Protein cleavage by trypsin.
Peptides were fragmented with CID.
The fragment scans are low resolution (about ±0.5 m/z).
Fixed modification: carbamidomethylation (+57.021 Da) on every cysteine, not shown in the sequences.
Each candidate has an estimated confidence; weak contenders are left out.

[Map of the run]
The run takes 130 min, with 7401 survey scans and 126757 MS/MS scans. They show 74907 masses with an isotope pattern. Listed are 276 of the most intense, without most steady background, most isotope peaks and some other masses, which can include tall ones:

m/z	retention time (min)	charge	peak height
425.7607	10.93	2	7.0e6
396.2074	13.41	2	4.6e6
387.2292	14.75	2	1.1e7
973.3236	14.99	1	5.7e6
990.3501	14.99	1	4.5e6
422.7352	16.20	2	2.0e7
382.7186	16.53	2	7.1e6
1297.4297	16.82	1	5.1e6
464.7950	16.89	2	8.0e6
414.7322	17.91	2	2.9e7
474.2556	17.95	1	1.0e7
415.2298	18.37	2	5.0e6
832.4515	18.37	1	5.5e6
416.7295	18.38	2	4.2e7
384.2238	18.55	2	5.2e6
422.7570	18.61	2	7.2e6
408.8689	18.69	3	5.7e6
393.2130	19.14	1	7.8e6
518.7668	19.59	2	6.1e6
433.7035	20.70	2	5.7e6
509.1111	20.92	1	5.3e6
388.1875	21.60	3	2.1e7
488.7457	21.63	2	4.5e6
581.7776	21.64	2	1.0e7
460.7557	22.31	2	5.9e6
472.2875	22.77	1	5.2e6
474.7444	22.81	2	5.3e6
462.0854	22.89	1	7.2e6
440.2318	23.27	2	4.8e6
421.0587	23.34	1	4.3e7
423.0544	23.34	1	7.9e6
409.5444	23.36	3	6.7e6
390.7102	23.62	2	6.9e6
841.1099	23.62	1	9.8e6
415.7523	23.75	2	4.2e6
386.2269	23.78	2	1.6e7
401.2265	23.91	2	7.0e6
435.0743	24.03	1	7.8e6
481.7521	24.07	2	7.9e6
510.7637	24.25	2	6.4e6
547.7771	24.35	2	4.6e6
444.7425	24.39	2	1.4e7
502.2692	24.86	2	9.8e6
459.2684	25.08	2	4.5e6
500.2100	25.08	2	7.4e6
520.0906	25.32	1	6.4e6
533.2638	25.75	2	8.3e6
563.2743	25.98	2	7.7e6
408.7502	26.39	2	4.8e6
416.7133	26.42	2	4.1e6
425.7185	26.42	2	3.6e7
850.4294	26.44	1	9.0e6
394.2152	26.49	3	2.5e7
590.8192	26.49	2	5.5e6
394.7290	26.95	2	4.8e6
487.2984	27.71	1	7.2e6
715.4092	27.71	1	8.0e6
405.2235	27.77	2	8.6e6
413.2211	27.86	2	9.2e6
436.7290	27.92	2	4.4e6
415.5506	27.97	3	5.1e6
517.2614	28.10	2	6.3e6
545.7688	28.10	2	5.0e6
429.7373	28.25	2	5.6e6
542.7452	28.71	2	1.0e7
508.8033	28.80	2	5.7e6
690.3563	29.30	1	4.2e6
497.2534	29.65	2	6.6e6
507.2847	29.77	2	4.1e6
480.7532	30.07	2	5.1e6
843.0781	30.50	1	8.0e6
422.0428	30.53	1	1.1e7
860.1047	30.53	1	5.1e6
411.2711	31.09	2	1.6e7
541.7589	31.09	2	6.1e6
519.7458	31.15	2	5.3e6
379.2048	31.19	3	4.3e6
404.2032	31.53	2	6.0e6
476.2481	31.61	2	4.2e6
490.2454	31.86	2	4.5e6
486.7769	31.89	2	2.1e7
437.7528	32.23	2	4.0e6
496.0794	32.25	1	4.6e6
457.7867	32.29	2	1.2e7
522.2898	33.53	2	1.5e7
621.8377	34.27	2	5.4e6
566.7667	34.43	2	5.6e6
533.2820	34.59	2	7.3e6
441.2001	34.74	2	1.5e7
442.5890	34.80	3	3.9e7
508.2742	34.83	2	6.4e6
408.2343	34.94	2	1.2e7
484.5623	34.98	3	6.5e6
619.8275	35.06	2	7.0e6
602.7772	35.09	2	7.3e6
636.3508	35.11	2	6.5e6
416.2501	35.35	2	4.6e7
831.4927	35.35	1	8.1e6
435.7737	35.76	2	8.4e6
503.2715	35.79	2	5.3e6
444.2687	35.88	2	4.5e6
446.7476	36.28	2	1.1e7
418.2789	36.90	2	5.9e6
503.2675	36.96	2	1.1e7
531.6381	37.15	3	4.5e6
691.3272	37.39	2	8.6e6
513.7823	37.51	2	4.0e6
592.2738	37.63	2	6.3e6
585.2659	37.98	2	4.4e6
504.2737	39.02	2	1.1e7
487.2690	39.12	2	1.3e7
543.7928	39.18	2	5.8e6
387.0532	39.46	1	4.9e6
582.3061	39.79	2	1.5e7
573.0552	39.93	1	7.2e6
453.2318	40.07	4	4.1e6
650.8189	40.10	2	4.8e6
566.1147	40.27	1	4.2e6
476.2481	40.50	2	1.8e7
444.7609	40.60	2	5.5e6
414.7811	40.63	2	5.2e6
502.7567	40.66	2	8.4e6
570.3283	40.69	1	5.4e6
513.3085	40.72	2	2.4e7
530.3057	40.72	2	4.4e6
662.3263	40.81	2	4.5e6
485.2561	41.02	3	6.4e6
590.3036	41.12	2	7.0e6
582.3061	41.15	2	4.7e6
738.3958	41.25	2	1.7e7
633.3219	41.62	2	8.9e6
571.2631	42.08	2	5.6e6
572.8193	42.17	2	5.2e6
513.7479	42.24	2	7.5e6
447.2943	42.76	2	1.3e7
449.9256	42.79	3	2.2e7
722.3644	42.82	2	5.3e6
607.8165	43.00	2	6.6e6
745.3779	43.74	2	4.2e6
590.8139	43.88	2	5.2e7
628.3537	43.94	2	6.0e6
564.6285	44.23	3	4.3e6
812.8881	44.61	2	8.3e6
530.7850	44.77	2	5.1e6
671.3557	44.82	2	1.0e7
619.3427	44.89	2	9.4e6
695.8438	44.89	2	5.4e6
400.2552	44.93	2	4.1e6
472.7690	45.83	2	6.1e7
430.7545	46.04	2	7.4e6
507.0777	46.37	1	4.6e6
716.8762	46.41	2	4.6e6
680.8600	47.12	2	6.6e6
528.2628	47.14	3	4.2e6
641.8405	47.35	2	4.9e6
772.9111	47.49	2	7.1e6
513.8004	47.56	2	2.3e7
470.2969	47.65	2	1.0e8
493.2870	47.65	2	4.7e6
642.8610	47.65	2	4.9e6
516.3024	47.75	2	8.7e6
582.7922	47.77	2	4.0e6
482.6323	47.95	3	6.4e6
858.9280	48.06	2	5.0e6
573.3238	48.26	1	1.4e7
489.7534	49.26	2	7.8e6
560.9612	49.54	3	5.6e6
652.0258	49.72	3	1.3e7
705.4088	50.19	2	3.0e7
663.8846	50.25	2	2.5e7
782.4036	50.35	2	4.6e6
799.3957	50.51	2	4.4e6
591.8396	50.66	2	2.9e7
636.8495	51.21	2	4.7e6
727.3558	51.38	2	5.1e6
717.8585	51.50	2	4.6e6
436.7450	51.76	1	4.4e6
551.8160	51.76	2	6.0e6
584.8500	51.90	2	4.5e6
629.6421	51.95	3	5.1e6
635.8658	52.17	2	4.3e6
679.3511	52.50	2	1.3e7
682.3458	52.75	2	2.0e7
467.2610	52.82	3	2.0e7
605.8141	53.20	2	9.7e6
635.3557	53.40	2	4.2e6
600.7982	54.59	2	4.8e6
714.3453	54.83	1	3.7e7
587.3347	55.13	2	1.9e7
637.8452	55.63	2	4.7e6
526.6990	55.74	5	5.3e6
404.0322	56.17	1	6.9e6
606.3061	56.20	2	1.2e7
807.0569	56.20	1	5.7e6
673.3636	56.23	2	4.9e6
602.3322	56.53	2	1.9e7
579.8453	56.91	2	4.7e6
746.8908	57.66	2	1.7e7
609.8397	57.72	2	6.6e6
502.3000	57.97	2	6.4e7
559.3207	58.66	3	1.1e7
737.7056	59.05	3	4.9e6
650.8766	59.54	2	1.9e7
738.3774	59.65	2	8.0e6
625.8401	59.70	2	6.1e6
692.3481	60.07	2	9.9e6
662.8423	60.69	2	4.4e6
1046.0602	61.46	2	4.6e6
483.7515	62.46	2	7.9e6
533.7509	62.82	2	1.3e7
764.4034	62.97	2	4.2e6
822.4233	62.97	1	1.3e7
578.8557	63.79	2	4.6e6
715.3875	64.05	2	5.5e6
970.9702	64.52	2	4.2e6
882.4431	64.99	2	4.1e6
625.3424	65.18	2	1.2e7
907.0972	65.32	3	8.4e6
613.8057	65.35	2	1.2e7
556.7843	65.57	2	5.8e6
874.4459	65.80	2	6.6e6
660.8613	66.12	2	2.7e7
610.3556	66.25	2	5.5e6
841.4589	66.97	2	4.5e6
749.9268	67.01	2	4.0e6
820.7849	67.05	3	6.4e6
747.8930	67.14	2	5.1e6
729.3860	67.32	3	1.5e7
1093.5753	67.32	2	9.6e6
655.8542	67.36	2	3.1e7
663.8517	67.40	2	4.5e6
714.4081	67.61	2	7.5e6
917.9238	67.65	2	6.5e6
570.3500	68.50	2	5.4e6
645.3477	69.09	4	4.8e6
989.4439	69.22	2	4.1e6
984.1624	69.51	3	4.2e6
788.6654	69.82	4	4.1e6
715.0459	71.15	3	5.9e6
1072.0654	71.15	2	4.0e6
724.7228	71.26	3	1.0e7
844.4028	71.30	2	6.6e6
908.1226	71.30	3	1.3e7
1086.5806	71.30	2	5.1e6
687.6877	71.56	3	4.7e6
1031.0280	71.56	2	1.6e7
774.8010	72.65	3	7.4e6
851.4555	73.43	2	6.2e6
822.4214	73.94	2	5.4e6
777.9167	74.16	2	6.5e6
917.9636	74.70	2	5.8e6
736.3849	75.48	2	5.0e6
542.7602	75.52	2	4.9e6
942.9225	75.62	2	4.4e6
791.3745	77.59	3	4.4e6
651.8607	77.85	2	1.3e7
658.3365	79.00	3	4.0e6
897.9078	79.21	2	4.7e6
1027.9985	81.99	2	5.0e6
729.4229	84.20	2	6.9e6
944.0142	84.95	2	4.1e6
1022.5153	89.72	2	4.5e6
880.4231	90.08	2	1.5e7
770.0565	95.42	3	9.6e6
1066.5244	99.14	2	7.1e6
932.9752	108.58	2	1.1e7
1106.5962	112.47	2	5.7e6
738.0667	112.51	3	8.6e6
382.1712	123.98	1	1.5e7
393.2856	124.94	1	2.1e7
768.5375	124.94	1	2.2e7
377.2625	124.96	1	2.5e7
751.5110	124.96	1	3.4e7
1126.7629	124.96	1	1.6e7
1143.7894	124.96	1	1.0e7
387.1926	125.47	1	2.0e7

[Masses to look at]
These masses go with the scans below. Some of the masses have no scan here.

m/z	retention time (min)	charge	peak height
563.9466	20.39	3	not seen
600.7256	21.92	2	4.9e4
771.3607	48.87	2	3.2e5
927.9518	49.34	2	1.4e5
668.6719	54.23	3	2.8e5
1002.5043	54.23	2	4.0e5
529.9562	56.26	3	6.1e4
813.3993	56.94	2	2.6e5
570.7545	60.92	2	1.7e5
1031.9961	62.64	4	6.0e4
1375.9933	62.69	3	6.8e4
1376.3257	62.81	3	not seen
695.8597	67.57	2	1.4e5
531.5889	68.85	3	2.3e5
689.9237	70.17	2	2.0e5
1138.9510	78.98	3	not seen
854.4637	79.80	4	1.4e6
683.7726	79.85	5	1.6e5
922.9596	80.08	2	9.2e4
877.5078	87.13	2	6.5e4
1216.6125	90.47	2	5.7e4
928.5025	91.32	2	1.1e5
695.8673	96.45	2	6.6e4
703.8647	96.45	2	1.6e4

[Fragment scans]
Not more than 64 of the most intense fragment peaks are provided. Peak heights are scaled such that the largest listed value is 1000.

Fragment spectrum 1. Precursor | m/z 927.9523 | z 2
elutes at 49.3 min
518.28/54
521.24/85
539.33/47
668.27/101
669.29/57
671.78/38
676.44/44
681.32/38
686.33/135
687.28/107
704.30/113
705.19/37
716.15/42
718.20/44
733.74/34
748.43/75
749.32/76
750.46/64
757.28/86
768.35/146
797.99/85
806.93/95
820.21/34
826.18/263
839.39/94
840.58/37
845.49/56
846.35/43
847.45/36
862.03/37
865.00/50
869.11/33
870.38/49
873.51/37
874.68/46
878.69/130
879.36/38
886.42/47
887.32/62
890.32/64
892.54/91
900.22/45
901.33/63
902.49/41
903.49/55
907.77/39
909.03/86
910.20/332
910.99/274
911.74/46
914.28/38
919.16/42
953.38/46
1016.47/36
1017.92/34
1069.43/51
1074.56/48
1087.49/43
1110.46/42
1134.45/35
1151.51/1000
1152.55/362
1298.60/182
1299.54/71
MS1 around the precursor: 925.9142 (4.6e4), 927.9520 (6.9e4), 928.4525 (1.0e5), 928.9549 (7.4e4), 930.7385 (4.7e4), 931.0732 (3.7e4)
Assigned peaks: y4 (518.28), y5 (681.32), y6 (768.35), y7 (839.39), y8 (953.38), y10 (1151.51), y11 (1298.60), y13++ (757.28), y14++ (806.93), b6 (704.30), b8 (902.49), b9 (1016.47), b10 (1087.49), y14-H2O++ (797.99), b5-H2O (539.33), b6-H2O (686.33), b10-H2O (1069.43), a6 (676.44), b6 13C (705.19), y7 13C (840.58), y10 13C (1152.55), y11 13C (1299.54)
Match: ELVNTFPTNASYNTQR, almost certain

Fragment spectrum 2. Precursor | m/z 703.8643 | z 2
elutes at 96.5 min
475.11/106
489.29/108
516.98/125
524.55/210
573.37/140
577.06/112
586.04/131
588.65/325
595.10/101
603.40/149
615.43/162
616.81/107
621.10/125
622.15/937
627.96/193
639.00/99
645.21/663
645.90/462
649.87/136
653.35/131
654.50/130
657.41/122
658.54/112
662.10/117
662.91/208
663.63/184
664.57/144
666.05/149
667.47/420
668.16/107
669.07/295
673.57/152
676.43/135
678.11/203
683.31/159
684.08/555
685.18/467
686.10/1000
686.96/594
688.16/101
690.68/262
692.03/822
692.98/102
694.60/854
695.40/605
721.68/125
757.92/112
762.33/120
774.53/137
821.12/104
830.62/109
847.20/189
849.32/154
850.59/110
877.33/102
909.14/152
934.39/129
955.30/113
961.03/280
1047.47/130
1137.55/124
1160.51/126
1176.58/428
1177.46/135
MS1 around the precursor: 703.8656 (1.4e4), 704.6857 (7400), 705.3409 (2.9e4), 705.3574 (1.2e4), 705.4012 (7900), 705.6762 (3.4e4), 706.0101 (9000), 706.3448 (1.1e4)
Assigned peaks: y7 (830.62), y11 (1160.51), b6 (577.06), b9 (934.39), b10 (1047.47), b11 (1176.58), p-H2O++ (694.60), b11 13C (1177.46)
Match: VM(ox)ASGDPFLLELV, highly likely

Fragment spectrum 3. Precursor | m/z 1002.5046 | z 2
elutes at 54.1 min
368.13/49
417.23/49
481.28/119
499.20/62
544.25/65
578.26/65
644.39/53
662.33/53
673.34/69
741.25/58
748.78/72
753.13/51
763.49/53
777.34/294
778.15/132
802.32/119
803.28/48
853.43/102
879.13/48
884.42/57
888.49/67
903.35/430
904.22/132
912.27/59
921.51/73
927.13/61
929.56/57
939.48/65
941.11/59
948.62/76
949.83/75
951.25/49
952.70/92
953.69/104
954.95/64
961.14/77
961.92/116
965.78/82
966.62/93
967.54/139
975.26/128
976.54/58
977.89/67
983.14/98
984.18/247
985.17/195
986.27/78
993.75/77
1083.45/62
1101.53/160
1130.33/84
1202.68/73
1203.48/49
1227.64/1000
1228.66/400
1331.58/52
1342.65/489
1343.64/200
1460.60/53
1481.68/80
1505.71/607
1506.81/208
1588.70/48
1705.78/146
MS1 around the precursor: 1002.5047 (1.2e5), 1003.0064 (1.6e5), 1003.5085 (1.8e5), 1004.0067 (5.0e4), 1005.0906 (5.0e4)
Assigned peaks: y4 (544.25), y5 (673.34), y6 (802.32), y7 (903.35), y10 (1227.64), y11 (1342.65), y12 (1505.71), y14 (1705.78), y14++ (853.43), b5 (499.20), b6 (662.33), b7 (777.34), b10 (1101.53), b11 (1202.68), b12 (1331.58), b13 (1460.60), b14 (1588.70), b4-H2O (368.13), b5-H2O (481.28), b6-H2O (644.39), b10-H2O (1083.45), b7 13C (778.15), y6 13C (803.28), y7 13C (904.22), b11 13C (1203.48), y10 13C (1228.66), y11 13C (1343.64), y12 13C (1506.81)
Match: AQVSIYDPQVTEEQIQR, almost certain

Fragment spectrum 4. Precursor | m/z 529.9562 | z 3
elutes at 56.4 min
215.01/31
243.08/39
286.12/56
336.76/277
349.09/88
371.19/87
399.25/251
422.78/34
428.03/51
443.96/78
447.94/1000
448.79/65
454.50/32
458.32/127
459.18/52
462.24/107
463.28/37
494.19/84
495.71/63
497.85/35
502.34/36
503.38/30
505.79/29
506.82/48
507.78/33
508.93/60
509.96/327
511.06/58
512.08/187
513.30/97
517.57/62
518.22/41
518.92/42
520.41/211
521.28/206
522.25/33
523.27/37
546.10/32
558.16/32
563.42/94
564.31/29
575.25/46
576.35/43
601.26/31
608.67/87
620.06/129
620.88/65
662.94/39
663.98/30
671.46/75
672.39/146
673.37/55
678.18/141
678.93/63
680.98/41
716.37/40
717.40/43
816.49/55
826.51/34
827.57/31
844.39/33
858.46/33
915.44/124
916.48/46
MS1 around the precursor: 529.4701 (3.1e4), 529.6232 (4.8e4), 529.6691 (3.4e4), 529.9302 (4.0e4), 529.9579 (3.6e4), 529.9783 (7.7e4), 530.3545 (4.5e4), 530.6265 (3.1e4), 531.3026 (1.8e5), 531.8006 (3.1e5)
Assigned peaks: y3 (349.09), y4 (462.24), y5 (575.25), y6 (672.39), y6++ (336.76), y8 (858.46), b7 (844.39), b7++ (422.78), b8 (915.44), b8++ (458.32), b9++ (506.82), b10++ (563.42), b11++ (620.06), y4 13C (463.28), y6 13C (673.37), b8 13C (916.48)
Match: KPENIFDAPLLSSR isolated at M+1, almost certain

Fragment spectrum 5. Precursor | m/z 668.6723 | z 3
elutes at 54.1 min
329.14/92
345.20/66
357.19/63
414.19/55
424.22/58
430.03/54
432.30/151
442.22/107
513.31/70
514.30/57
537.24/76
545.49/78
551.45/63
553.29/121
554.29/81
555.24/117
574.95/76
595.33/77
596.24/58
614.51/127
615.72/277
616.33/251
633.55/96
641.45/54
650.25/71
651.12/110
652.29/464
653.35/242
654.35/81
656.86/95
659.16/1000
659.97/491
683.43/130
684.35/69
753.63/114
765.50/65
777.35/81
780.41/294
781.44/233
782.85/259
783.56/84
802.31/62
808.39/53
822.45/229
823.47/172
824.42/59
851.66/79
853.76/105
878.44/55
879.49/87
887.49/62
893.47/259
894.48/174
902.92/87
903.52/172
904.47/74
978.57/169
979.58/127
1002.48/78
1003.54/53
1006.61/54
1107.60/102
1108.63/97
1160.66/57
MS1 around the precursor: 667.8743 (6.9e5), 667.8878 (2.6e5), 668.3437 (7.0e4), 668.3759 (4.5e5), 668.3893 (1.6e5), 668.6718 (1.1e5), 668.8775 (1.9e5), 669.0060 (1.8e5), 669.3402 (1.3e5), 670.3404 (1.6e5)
The same neutral mass as scan 3, at another charge and at about the same time. The peaks in common include that scan's b7, y6, y7 and y14++.
Assigned peaks: y6 (802.31), y7 (903.52), y10++ (614.51), y12++ (753.63), y14++ (853.76), y15++ (902.92), b7 (777.35), b10++ (551.45), b15++ (851.66), y7 13C (904.47)
Match: AQVSIYDPQVTEEQIQR, highly likely

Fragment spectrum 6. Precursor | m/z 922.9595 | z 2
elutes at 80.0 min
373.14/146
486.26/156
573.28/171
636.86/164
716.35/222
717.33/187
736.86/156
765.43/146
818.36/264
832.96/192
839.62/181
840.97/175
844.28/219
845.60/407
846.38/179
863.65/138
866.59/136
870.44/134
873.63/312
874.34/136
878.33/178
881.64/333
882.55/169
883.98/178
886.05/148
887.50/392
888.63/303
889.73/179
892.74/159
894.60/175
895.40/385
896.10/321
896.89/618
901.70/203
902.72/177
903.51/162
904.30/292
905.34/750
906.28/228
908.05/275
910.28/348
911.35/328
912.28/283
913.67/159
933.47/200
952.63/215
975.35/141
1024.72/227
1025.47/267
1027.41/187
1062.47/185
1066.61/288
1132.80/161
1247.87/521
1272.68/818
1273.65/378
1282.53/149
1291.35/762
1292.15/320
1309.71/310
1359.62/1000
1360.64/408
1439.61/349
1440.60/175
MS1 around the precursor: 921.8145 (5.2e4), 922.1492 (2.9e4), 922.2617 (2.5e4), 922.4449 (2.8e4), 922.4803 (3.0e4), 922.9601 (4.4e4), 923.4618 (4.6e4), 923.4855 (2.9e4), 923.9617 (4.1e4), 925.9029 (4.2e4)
Assigned peaks: y7 (818.36), y8 (933.47), y9 (1062.47), y11 (1272.68), y11++ (636.86), y12 (1359.62), y13++ (736.86), b4 (373.14), b5 (486.26), b6 (573.28), b10 (1027.41), b14 (1439.61), b8-H2O (765.43), y11 13C (1273.65), y12 13C (1360.64), b14 13C (1440.60)
Match: DSGLISPIEDPMAIMQK, highly likely

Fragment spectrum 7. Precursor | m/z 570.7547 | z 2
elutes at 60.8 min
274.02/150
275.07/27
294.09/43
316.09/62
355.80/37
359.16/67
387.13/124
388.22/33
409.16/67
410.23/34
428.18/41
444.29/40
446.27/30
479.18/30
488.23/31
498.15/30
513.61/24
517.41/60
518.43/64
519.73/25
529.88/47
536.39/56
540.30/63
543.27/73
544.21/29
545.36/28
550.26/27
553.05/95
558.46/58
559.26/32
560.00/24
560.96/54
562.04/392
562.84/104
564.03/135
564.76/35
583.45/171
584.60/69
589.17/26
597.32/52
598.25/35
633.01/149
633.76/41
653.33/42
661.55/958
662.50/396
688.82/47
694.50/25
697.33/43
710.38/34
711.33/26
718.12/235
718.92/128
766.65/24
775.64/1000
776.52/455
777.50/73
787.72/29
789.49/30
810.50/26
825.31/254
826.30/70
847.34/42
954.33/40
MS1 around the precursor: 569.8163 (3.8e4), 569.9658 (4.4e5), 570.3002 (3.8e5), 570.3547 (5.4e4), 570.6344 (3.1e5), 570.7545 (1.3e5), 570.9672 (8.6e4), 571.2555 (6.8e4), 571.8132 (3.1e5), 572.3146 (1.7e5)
Assigned peaks: y2 (294.09), y3 (409.16), y4 (540.30), y5 (653.33), y7 (825.31), y8 (954.33), b2 (316.09), b4 (488.23), b7 (847.34), p-H2O++ (562.04), y7 13C (826.30)
Match: WEGDIMDFK, more likely than not

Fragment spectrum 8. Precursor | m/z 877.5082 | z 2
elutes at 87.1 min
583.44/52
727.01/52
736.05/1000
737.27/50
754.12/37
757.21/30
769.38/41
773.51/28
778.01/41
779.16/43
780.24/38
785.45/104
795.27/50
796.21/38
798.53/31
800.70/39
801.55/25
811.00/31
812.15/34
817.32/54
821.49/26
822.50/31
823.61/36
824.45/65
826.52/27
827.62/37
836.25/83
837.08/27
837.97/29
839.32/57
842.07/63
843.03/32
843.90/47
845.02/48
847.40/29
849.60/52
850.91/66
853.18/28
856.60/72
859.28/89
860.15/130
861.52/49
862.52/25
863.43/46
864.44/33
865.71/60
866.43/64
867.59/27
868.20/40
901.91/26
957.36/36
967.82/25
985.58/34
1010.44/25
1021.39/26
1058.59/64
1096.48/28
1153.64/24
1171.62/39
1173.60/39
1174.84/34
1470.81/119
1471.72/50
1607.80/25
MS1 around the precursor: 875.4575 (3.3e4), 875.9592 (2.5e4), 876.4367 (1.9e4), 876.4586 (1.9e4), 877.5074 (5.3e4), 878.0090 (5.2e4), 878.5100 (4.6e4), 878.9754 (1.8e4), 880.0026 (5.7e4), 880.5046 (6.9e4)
Assigned peaks: y5 (583.44), y9 (1058.59), y10 (1173.60), y13 (1470.81), y13++ (736.05), y14++ (785.45), b10 (985.58), b11 (1171.62), b15 (1607.80), b9-H2O (866.43), b11-H2O (1153.64), b9-H2O 13C (867.59), y13 13C (1471.72)
Match: ALVPSLDTSTWPLLLK, almost certain

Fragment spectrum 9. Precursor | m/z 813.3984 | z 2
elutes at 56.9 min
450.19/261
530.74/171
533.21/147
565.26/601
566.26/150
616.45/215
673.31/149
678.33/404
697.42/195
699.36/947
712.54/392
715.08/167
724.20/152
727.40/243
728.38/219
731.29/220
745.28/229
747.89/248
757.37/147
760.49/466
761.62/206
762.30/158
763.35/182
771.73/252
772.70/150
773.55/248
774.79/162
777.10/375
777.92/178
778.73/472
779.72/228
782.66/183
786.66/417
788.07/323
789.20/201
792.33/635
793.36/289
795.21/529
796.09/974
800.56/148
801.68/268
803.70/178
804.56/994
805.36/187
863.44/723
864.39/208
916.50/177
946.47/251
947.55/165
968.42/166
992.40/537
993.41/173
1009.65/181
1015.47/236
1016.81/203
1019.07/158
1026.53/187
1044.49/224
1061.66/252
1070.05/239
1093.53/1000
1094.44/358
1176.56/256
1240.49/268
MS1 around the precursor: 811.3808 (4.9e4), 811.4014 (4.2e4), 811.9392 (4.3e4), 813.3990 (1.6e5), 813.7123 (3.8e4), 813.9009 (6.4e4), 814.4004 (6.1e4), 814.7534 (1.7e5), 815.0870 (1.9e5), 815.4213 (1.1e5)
Assigned peaks: y3 (450.19), y4 (565.26), y5 (678.33), y6 (792.33), y7 (863.44), y8 (992.40), y9 (1093.53), y10 (1240.49), b5 (533.21), b7 (763.35), b11 (1176.56), b7-H2O (745.28), b10-NH3 (1044.49), p-H2O++ (804.56), y4 13C (566.26), y6 13C (793.36), y7 13C (864.39), y8 13C (993.41), y9 13C (1094.44)
Match: LTGNFTEANLDFQR, almost certain

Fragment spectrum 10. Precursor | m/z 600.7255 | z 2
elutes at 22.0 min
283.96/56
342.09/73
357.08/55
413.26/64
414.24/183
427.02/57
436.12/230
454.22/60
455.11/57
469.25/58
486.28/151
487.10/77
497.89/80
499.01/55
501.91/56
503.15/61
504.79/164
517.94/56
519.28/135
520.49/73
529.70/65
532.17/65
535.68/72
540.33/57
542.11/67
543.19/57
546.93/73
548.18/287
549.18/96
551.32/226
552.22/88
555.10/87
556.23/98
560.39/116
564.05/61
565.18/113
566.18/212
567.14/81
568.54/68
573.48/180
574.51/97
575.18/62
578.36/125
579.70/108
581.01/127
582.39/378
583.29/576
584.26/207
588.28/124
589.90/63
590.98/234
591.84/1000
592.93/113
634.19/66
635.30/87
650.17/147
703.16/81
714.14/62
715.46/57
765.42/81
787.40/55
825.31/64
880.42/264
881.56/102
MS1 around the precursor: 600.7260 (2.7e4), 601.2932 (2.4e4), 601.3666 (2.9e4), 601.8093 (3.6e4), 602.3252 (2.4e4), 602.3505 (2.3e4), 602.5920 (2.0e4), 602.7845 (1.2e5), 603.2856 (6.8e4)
Assigned peaks: y5 (650.17), y6 (765.42), y7 (880.42), b4 (551.32), b5-H2O (634.19), b3 or y3 (436.12), p-H2O++ (591.84), b4 13C (552.22), y7 13C (881.56)
Match: CCDDTLCTR, almost certain

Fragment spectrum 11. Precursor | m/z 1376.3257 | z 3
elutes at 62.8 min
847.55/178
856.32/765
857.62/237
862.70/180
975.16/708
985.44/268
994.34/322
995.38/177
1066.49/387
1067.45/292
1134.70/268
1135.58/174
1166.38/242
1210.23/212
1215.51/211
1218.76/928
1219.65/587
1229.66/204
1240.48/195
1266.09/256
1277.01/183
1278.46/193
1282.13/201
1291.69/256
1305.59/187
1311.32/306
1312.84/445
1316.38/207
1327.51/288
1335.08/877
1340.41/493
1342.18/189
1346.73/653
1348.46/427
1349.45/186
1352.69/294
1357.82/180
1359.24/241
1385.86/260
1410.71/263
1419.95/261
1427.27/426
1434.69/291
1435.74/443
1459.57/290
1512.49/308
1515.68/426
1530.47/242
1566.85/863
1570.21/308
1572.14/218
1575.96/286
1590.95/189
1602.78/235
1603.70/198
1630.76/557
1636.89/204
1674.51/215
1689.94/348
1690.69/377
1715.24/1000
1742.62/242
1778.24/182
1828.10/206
Assigned peaks: y8 (856.32), y9 (985.44), y12 (1312.84), y14 (1512.49), y18++ (975.16), y23++ (1218.76), y27++ (1410.71), y30++ (1566.85), y31++ (1630.76), y33++ (1715.24), b9 (994.34), b13 (1435.74), b9 13C (995.38)
Match: WASQPQPAQPSQQ(deam)PASPSSSEPEPLEAEVVEPVEAGQQK isolated at M+1, about even; or WASQPQPAQPSQ(deam)QPASPSSSEPEPLEAEVVEPVEAGQQK isolated at M+1, less likely; or WASQPQPAQPSQQPASPSSSEPEPLEAEVVEPVEAGQQK isolated at M+2, less likely
The 1 Da shift has two readings: isotope or deamidation.

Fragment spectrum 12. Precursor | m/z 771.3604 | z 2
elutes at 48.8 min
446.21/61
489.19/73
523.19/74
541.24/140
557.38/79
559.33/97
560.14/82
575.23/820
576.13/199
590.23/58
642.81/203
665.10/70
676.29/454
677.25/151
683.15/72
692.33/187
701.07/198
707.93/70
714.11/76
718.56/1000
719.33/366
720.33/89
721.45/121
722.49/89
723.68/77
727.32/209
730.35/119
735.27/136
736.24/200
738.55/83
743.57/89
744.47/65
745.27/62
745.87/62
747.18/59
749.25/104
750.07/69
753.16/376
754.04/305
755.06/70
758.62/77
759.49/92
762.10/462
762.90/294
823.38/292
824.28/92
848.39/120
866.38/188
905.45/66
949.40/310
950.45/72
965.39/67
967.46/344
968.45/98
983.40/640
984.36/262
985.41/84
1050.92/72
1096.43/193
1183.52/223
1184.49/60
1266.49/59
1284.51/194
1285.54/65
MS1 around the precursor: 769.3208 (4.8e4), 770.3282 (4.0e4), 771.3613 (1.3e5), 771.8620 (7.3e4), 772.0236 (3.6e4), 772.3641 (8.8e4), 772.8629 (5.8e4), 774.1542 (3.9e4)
Assigned peaks: y5 (575.23), y6 (676.29), y7 (823.38), y8 (983.40), y9 (1096.43), y10 (1183.52), y11 (1284.51), y11++ (642.81), y12++ (692.33), b5 (446.21), b6 (559.33), b8 (866.38), b9 (967.46), y5-H2O (557.38), y8-H2O (965.39), b6-H2O (541.24), b8-H2O (848.39), b9-H2O (949.40), p-H2O++ (762.10), y5 13C (576.13), y6 13C (677.25), y7 13C (824.28), b9 13C (968.45), y8 13C (984.36), y10 13C (1184.49), y11 13C (1285.54)
Match: SAVTSLCFTPDSEK, almost certain

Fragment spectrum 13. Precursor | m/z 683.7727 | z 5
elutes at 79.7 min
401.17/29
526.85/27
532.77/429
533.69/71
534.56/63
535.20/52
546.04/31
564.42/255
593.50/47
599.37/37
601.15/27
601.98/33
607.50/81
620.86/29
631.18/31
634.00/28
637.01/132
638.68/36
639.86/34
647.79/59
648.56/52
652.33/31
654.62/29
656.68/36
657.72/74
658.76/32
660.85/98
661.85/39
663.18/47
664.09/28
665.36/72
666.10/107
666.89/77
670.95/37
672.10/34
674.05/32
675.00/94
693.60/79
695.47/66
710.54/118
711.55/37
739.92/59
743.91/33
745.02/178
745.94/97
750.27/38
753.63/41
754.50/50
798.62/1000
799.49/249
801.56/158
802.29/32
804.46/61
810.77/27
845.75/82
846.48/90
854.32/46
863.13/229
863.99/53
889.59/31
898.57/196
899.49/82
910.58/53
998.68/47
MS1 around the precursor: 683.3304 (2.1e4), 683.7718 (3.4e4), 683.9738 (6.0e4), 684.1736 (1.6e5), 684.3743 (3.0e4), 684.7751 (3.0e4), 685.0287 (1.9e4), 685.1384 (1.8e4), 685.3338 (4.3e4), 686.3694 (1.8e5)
Assigned peaks: y16++ (798.62), y17++ (863.13), y18++ (898.57), y20+++ (666.10), b13++ (660.85), b14++ (710.54), y13++ or y19+++ (637.01)
Match: IVLAASGVDHDELVSIAEPLLSDIPTATGTGKPK, highly likely

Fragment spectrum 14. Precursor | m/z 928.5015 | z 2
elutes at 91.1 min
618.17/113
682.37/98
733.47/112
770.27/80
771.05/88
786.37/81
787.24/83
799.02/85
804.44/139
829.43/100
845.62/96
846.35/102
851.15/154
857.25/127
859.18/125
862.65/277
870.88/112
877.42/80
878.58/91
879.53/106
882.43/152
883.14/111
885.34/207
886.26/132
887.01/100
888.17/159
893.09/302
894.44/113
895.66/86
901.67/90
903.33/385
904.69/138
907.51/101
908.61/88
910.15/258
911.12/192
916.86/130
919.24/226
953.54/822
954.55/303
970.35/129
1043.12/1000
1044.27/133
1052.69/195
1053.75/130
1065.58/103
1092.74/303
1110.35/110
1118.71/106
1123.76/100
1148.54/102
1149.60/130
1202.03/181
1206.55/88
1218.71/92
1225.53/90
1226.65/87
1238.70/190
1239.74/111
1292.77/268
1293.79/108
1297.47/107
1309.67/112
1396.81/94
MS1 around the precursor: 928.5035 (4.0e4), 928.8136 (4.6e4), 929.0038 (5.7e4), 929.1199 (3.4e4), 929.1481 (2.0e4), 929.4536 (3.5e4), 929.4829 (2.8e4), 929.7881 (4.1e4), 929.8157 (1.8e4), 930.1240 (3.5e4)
Assigned peaks: y8 (953.54), y9 (1052.69), y10 (1123.76), y11 (1238.70), y12 (1309.67), y13 (1396.81), y16++ (893.09), b6 (618.17), b9 (903.33), y12-NH3 (1292.77), b8-H2O (786.37), b9-H2O (885.34), b9-H2O 13C (886.26), y8 13C (954.55), y9 13C (1053.75), y11 13C (1239.74), y12-NH3 13C (1293.79)
Match: ACVESADAVPALLWLLK, almost certain

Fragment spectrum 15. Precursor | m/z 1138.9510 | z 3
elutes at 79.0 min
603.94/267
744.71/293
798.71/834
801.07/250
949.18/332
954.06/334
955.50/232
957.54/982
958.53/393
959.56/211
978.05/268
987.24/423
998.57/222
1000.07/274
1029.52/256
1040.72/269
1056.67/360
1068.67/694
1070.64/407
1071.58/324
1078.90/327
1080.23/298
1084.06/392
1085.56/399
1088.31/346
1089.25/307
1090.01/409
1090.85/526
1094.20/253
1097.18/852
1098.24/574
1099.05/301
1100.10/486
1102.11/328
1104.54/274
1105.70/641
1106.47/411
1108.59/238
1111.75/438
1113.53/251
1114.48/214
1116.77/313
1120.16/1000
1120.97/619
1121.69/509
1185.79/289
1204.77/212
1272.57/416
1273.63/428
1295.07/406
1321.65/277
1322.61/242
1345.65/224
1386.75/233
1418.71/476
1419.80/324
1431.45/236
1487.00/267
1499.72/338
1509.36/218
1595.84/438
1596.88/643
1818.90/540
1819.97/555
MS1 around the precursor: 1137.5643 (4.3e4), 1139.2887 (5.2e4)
Assigned peaks: y10 (957.54), y11 (1070.64), y12 (1185.79), y13 (1272.57), y16 (1595.84), y16++ (798.71), y19++ (955.50), y20++ (998.57), y22++ (1104.54), y25++ (1295.07), y10 13C (958.53), y11 13C (1071.58)
Match: IVLAASGVDHDELVSIAEPLLSDIPTATGTGKPK, highly likely

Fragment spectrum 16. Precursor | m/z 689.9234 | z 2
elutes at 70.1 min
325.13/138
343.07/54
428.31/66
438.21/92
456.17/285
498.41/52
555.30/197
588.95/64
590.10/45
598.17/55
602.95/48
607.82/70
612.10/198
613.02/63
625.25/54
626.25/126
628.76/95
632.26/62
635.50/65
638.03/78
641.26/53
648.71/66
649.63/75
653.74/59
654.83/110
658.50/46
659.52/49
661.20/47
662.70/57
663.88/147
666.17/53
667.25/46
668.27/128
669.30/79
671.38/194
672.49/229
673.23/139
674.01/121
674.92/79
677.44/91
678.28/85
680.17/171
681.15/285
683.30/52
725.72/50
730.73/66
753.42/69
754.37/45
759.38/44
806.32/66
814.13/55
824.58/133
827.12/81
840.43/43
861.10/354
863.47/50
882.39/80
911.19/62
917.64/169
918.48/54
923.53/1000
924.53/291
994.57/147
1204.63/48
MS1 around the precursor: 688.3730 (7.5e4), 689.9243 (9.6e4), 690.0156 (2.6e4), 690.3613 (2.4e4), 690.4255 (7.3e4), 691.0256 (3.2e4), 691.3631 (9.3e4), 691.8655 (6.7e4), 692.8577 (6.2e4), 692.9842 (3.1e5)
Assigned peaks: y4 (498.41), y5 (555.30), y6 (626.25), y9 (923.53), y10 (994.57), y13++ (654.83), b5 (456.17), b8 (753.42), b9 (824.58), b13 (1204.63), b5-H2O (438.21), b10-H2O (863.47), a5 (428.31), p-H2O++ (681.15), y9 13C (924.53)
Match: ALSLAPSLAGPLLR, highly likely; or IISAAPSLAGPLLR, less likely
Another sequence also explains some of the peaks.

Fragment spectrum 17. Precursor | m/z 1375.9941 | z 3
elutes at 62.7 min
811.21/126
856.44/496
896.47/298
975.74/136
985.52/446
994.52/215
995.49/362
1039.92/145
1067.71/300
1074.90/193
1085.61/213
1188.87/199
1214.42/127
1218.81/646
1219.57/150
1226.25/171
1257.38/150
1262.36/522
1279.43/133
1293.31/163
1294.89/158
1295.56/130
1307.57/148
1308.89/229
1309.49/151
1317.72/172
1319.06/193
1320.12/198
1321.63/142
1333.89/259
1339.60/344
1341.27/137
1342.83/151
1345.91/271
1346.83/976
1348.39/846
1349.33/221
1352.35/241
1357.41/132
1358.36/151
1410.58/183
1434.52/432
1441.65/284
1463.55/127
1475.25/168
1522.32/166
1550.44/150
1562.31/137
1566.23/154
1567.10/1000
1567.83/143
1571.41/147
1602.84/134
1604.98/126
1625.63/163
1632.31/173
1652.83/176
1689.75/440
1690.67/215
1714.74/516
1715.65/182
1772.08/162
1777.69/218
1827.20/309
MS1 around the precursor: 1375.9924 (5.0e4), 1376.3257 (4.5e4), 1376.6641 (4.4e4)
Assigned peaks: y8 (856.44), y9 (985.52), y23++ (1218.81), y24++ (1262.36), y30++ (1566.23), y33++ (1714.74), y35++ (1827.20), b9 (994.52), b13 (1434.52), b15 (1602.84), b16 (1689.75), b25++ (1307.57), b16 13C (1690.67)
Match: WASQPQPAQPSQQPASPSSSEPEPLEAEVVEPVEAGQQK isolated at M+1, highly likely

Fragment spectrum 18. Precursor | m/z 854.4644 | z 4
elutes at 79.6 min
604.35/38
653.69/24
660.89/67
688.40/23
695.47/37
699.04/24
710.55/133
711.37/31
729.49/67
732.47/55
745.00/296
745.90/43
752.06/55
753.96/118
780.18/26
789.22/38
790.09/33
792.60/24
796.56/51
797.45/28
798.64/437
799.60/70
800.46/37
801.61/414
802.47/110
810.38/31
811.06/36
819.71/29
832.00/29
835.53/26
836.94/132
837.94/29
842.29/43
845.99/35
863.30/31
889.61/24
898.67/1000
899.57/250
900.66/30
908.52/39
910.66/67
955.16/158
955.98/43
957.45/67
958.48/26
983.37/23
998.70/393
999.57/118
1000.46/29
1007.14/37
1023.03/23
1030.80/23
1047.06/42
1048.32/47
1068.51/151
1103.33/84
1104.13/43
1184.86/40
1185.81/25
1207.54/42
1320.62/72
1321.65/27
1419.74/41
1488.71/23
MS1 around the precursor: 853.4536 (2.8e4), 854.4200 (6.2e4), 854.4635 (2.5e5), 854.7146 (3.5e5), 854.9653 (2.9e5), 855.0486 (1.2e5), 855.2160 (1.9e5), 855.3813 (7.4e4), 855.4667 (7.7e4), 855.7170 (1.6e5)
Same neutral mass as scan 13, in a different charge state and at about the same time. Recurring here: scan 13's b14++, y16++ and y18++.
Assigned peaks: y7 (688.40), y10 (957.45), y16++ (798.64), y18++ (898.67), y19++ (955.16), y20++ (998.70), y21++ (1048.32), y32+++ (1068.51), b12 (1207.54), b13 (1320.62), b14 (1419.74), b14++ (710.55), b15++ (753.96), b17++ (845.99), b18++ (910.66), b15-H2O++ (745.00), b16-H2O++ (801.61), b17-H2O++ (836.94), y10 13C (958.48), b13 13C (1321.65)
Match: IVLAASGVDHDELVSIAEPLLSDIPTATGTGKPK, highly likely

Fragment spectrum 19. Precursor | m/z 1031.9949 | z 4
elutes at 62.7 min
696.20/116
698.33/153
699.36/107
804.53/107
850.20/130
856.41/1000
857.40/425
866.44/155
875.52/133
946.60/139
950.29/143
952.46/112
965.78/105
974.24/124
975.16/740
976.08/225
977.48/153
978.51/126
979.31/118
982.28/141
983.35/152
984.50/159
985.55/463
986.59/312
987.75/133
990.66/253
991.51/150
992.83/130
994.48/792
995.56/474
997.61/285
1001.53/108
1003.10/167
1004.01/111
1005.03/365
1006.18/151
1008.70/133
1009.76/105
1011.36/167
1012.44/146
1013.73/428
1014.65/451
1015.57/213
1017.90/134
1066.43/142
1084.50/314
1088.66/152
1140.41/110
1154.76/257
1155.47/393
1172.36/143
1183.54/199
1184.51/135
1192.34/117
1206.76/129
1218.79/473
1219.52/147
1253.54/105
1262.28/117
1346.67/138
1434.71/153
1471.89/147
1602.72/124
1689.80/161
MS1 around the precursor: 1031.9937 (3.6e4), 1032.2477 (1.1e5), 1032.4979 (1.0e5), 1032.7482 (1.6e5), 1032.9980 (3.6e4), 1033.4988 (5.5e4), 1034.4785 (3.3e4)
Assigned peaks: y8 (856.41), y9 (985.55), y10 (1084.50), y11 (1183.54), y18++ (975.16), y23++ (1218.79), y24++ (1262.28), b6 (698.33), b8 (866.44), b9 (994.48), b13 (1434.71), b15 (1602.72), b16 (1689.80), b28++ (1471.89), b9-NH3 (977.48), y8 13C (857.40), y9 13C (986.59), b9 13C (995.56), y11 13C (1184.51)
Match: WASQPQPAQPSQQPASPSSSEPEPLEAEVVEPVEAGQQK, highly likely

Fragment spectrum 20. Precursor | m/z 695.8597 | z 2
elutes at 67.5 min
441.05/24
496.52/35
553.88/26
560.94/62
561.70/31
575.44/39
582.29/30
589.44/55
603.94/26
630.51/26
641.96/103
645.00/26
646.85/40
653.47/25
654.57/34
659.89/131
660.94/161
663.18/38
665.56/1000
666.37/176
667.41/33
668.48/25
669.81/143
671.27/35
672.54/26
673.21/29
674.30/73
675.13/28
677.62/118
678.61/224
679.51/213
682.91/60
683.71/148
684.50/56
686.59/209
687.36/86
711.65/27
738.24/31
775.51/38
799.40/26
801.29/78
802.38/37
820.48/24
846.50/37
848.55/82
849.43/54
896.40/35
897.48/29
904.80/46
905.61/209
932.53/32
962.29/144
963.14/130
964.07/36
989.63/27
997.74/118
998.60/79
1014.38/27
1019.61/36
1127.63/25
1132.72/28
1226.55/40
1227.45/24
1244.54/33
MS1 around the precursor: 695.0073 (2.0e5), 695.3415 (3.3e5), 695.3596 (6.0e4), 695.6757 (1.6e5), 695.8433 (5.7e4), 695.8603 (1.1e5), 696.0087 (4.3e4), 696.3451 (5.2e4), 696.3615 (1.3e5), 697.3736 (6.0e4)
Assigned peaks: y6 (686.59), y8 (932.53), y9 (1019.61), y10 (1132.72), b7 (820.48), b9-H2O (1014.38), b10-H2O (1127.63), b11-H2O (1226.55), b11-H2O 13C (1227.45)
Match: EELSMDDIVLVK, highly likely

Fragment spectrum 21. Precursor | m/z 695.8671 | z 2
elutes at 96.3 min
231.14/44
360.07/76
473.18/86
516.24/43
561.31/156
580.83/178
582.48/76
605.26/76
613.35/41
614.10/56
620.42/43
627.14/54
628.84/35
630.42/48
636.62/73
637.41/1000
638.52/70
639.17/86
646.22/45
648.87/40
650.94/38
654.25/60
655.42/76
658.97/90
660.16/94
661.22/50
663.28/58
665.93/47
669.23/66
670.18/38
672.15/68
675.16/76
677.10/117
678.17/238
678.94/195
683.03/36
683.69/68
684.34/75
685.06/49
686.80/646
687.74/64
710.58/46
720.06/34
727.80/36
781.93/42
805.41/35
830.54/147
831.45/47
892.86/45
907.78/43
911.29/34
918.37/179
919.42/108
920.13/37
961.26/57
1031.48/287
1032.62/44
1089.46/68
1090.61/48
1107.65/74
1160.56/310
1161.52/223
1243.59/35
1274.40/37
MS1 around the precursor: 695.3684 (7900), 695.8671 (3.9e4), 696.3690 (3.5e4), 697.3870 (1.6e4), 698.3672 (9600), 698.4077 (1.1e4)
Compared with scan 2, the neutral mass is about 15.99 Da lighter. Shared peaks include scan 2's y7 and y11. Moved by the same mass: that scan's b6 to 561.31, b9 to 918.37, b10 to 1031.48.
Assigned peaks: y3 (360.07), y4 (473.18), y7 (830.54), y10 (1089.46), y11 (1160.56), b6 (561.31), b8 (805.41), b9 (918.37), b10 (1031.48), p-H2O++ (686.80), y7 13C (831.45), b9 13C (919.42), b10 13C (1032.62), y10 13C (1090.61), y11 13C (1161.52)
Match: VMASGDPFLLELV, almost certain

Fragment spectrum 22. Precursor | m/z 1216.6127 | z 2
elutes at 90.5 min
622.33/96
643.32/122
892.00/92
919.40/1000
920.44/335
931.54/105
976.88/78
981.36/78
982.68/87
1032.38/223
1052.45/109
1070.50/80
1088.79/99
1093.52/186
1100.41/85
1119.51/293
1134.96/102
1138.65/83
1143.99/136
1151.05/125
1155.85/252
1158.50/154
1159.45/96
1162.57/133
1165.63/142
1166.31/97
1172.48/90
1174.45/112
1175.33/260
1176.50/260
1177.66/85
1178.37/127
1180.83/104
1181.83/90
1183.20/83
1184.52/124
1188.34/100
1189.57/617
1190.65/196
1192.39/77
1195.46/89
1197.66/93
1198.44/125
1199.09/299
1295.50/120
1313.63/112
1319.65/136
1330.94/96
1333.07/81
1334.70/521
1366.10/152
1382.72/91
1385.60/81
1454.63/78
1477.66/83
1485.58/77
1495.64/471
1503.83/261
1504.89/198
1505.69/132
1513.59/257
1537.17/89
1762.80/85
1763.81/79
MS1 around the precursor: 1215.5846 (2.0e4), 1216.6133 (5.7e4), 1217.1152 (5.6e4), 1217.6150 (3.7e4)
Assigned peaks: y6 (622.33), y9 (919.40), y10 (1032.38), y11 (1119.51), y13 (1319.65), y14 (1505.69), y16 (1762.80), y21++ (1138.65), b12 (1313.63), b14 (1513.59), b11-NH3 (1195.46), b12-H2O (1295.50), b14-H2O (1495.64), a11 (1184.52), a14 (1485.58), y9 13C (920.44), y16 13C (1763.81)
Match: VGAEAELEQWVTSLPSLTTGESK, highly likely

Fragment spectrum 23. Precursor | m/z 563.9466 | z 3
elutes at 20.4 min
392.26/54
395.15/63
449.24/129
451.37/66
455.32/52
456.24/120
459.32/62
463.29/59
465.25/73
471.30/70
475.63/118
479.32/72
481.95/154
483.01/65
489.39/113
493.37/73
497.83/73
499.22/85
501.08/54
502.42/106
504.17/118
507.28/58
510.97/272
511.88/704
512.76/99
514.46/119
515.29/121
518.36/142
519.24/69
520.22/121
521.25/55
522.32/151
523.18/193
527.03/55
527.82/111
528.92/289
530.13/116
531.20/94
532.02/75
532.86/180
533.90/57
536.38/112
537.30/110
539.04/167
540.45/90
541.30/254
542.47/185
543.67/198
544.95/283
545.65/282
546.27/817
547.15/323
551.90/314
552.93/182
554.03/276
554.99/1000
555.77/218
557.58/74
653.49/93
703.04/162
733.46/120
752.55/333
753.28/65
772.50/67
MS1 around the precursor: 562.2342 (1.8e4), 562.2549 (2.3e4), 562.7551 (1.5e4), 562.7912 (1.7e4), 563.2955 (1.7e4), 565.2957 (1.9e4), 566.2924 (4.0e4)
Assigned peaks: none made
Match: no confident match

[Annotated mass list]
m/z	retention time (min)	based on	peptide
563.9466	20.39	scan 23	unknown
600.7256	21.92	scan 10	CCDDTLCTR
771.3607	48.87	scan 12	SAVTSLCFTPDSEK
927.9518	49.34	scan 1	ELVNTFPTNASYNTQR
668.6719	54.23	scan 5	AQVSIYDPQVTEEQIQR
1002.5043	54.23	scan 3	AQVSIYDPQVTEEQIQR
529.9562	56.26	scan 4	KPENIFDAPLLSSR isolated at M+1
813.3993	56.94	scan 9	LTGNFTEANLDFQR
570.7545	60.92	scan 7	WEGDIMDFK (uncertain)
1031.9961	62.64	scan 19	WASQPQPAQPSQQPASPSSSEPEPLEAEVVEPVEAGQQK
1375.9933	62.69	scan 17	WASQPQPAQPSQQPASPSSSEPEPLEAEVVEPVEAGQQK isolated at M+1
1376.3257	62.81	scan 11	WASQPQPAQPSQQ(deam)PASPSSSEPEPLEAEVVEPVEAGQQK isolated at M+1 (uncertain)
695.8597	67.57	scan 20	EELSMDDIVLVK
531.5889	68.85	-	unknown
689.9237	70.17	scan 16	ALSLAPSLAGPLLR
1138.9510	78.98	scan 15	IVLAASGVDHDELVSIAEPLLSDIPTATGTGKPK
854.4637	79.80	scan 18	IVLAASGVDHDELVSIAEPLLSDIPTATGTGKPK
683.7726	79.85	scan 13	IVLAASGVDHDELVSIAEPLLSDIPTATGTGKPK
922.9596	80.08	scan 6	DSGLISPIEDPMAIMQK
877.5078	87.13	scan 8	ALVPSLDTSTWPLLLK
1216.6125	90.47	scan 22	VGAEAELEQWVTSLPSLTTGESK
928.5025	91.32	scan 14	ACVESADAVPALLWLLK
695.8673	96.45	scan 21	VMASGDPFLLELV
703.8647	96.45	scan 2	VM(ox)ASGDPFLLELV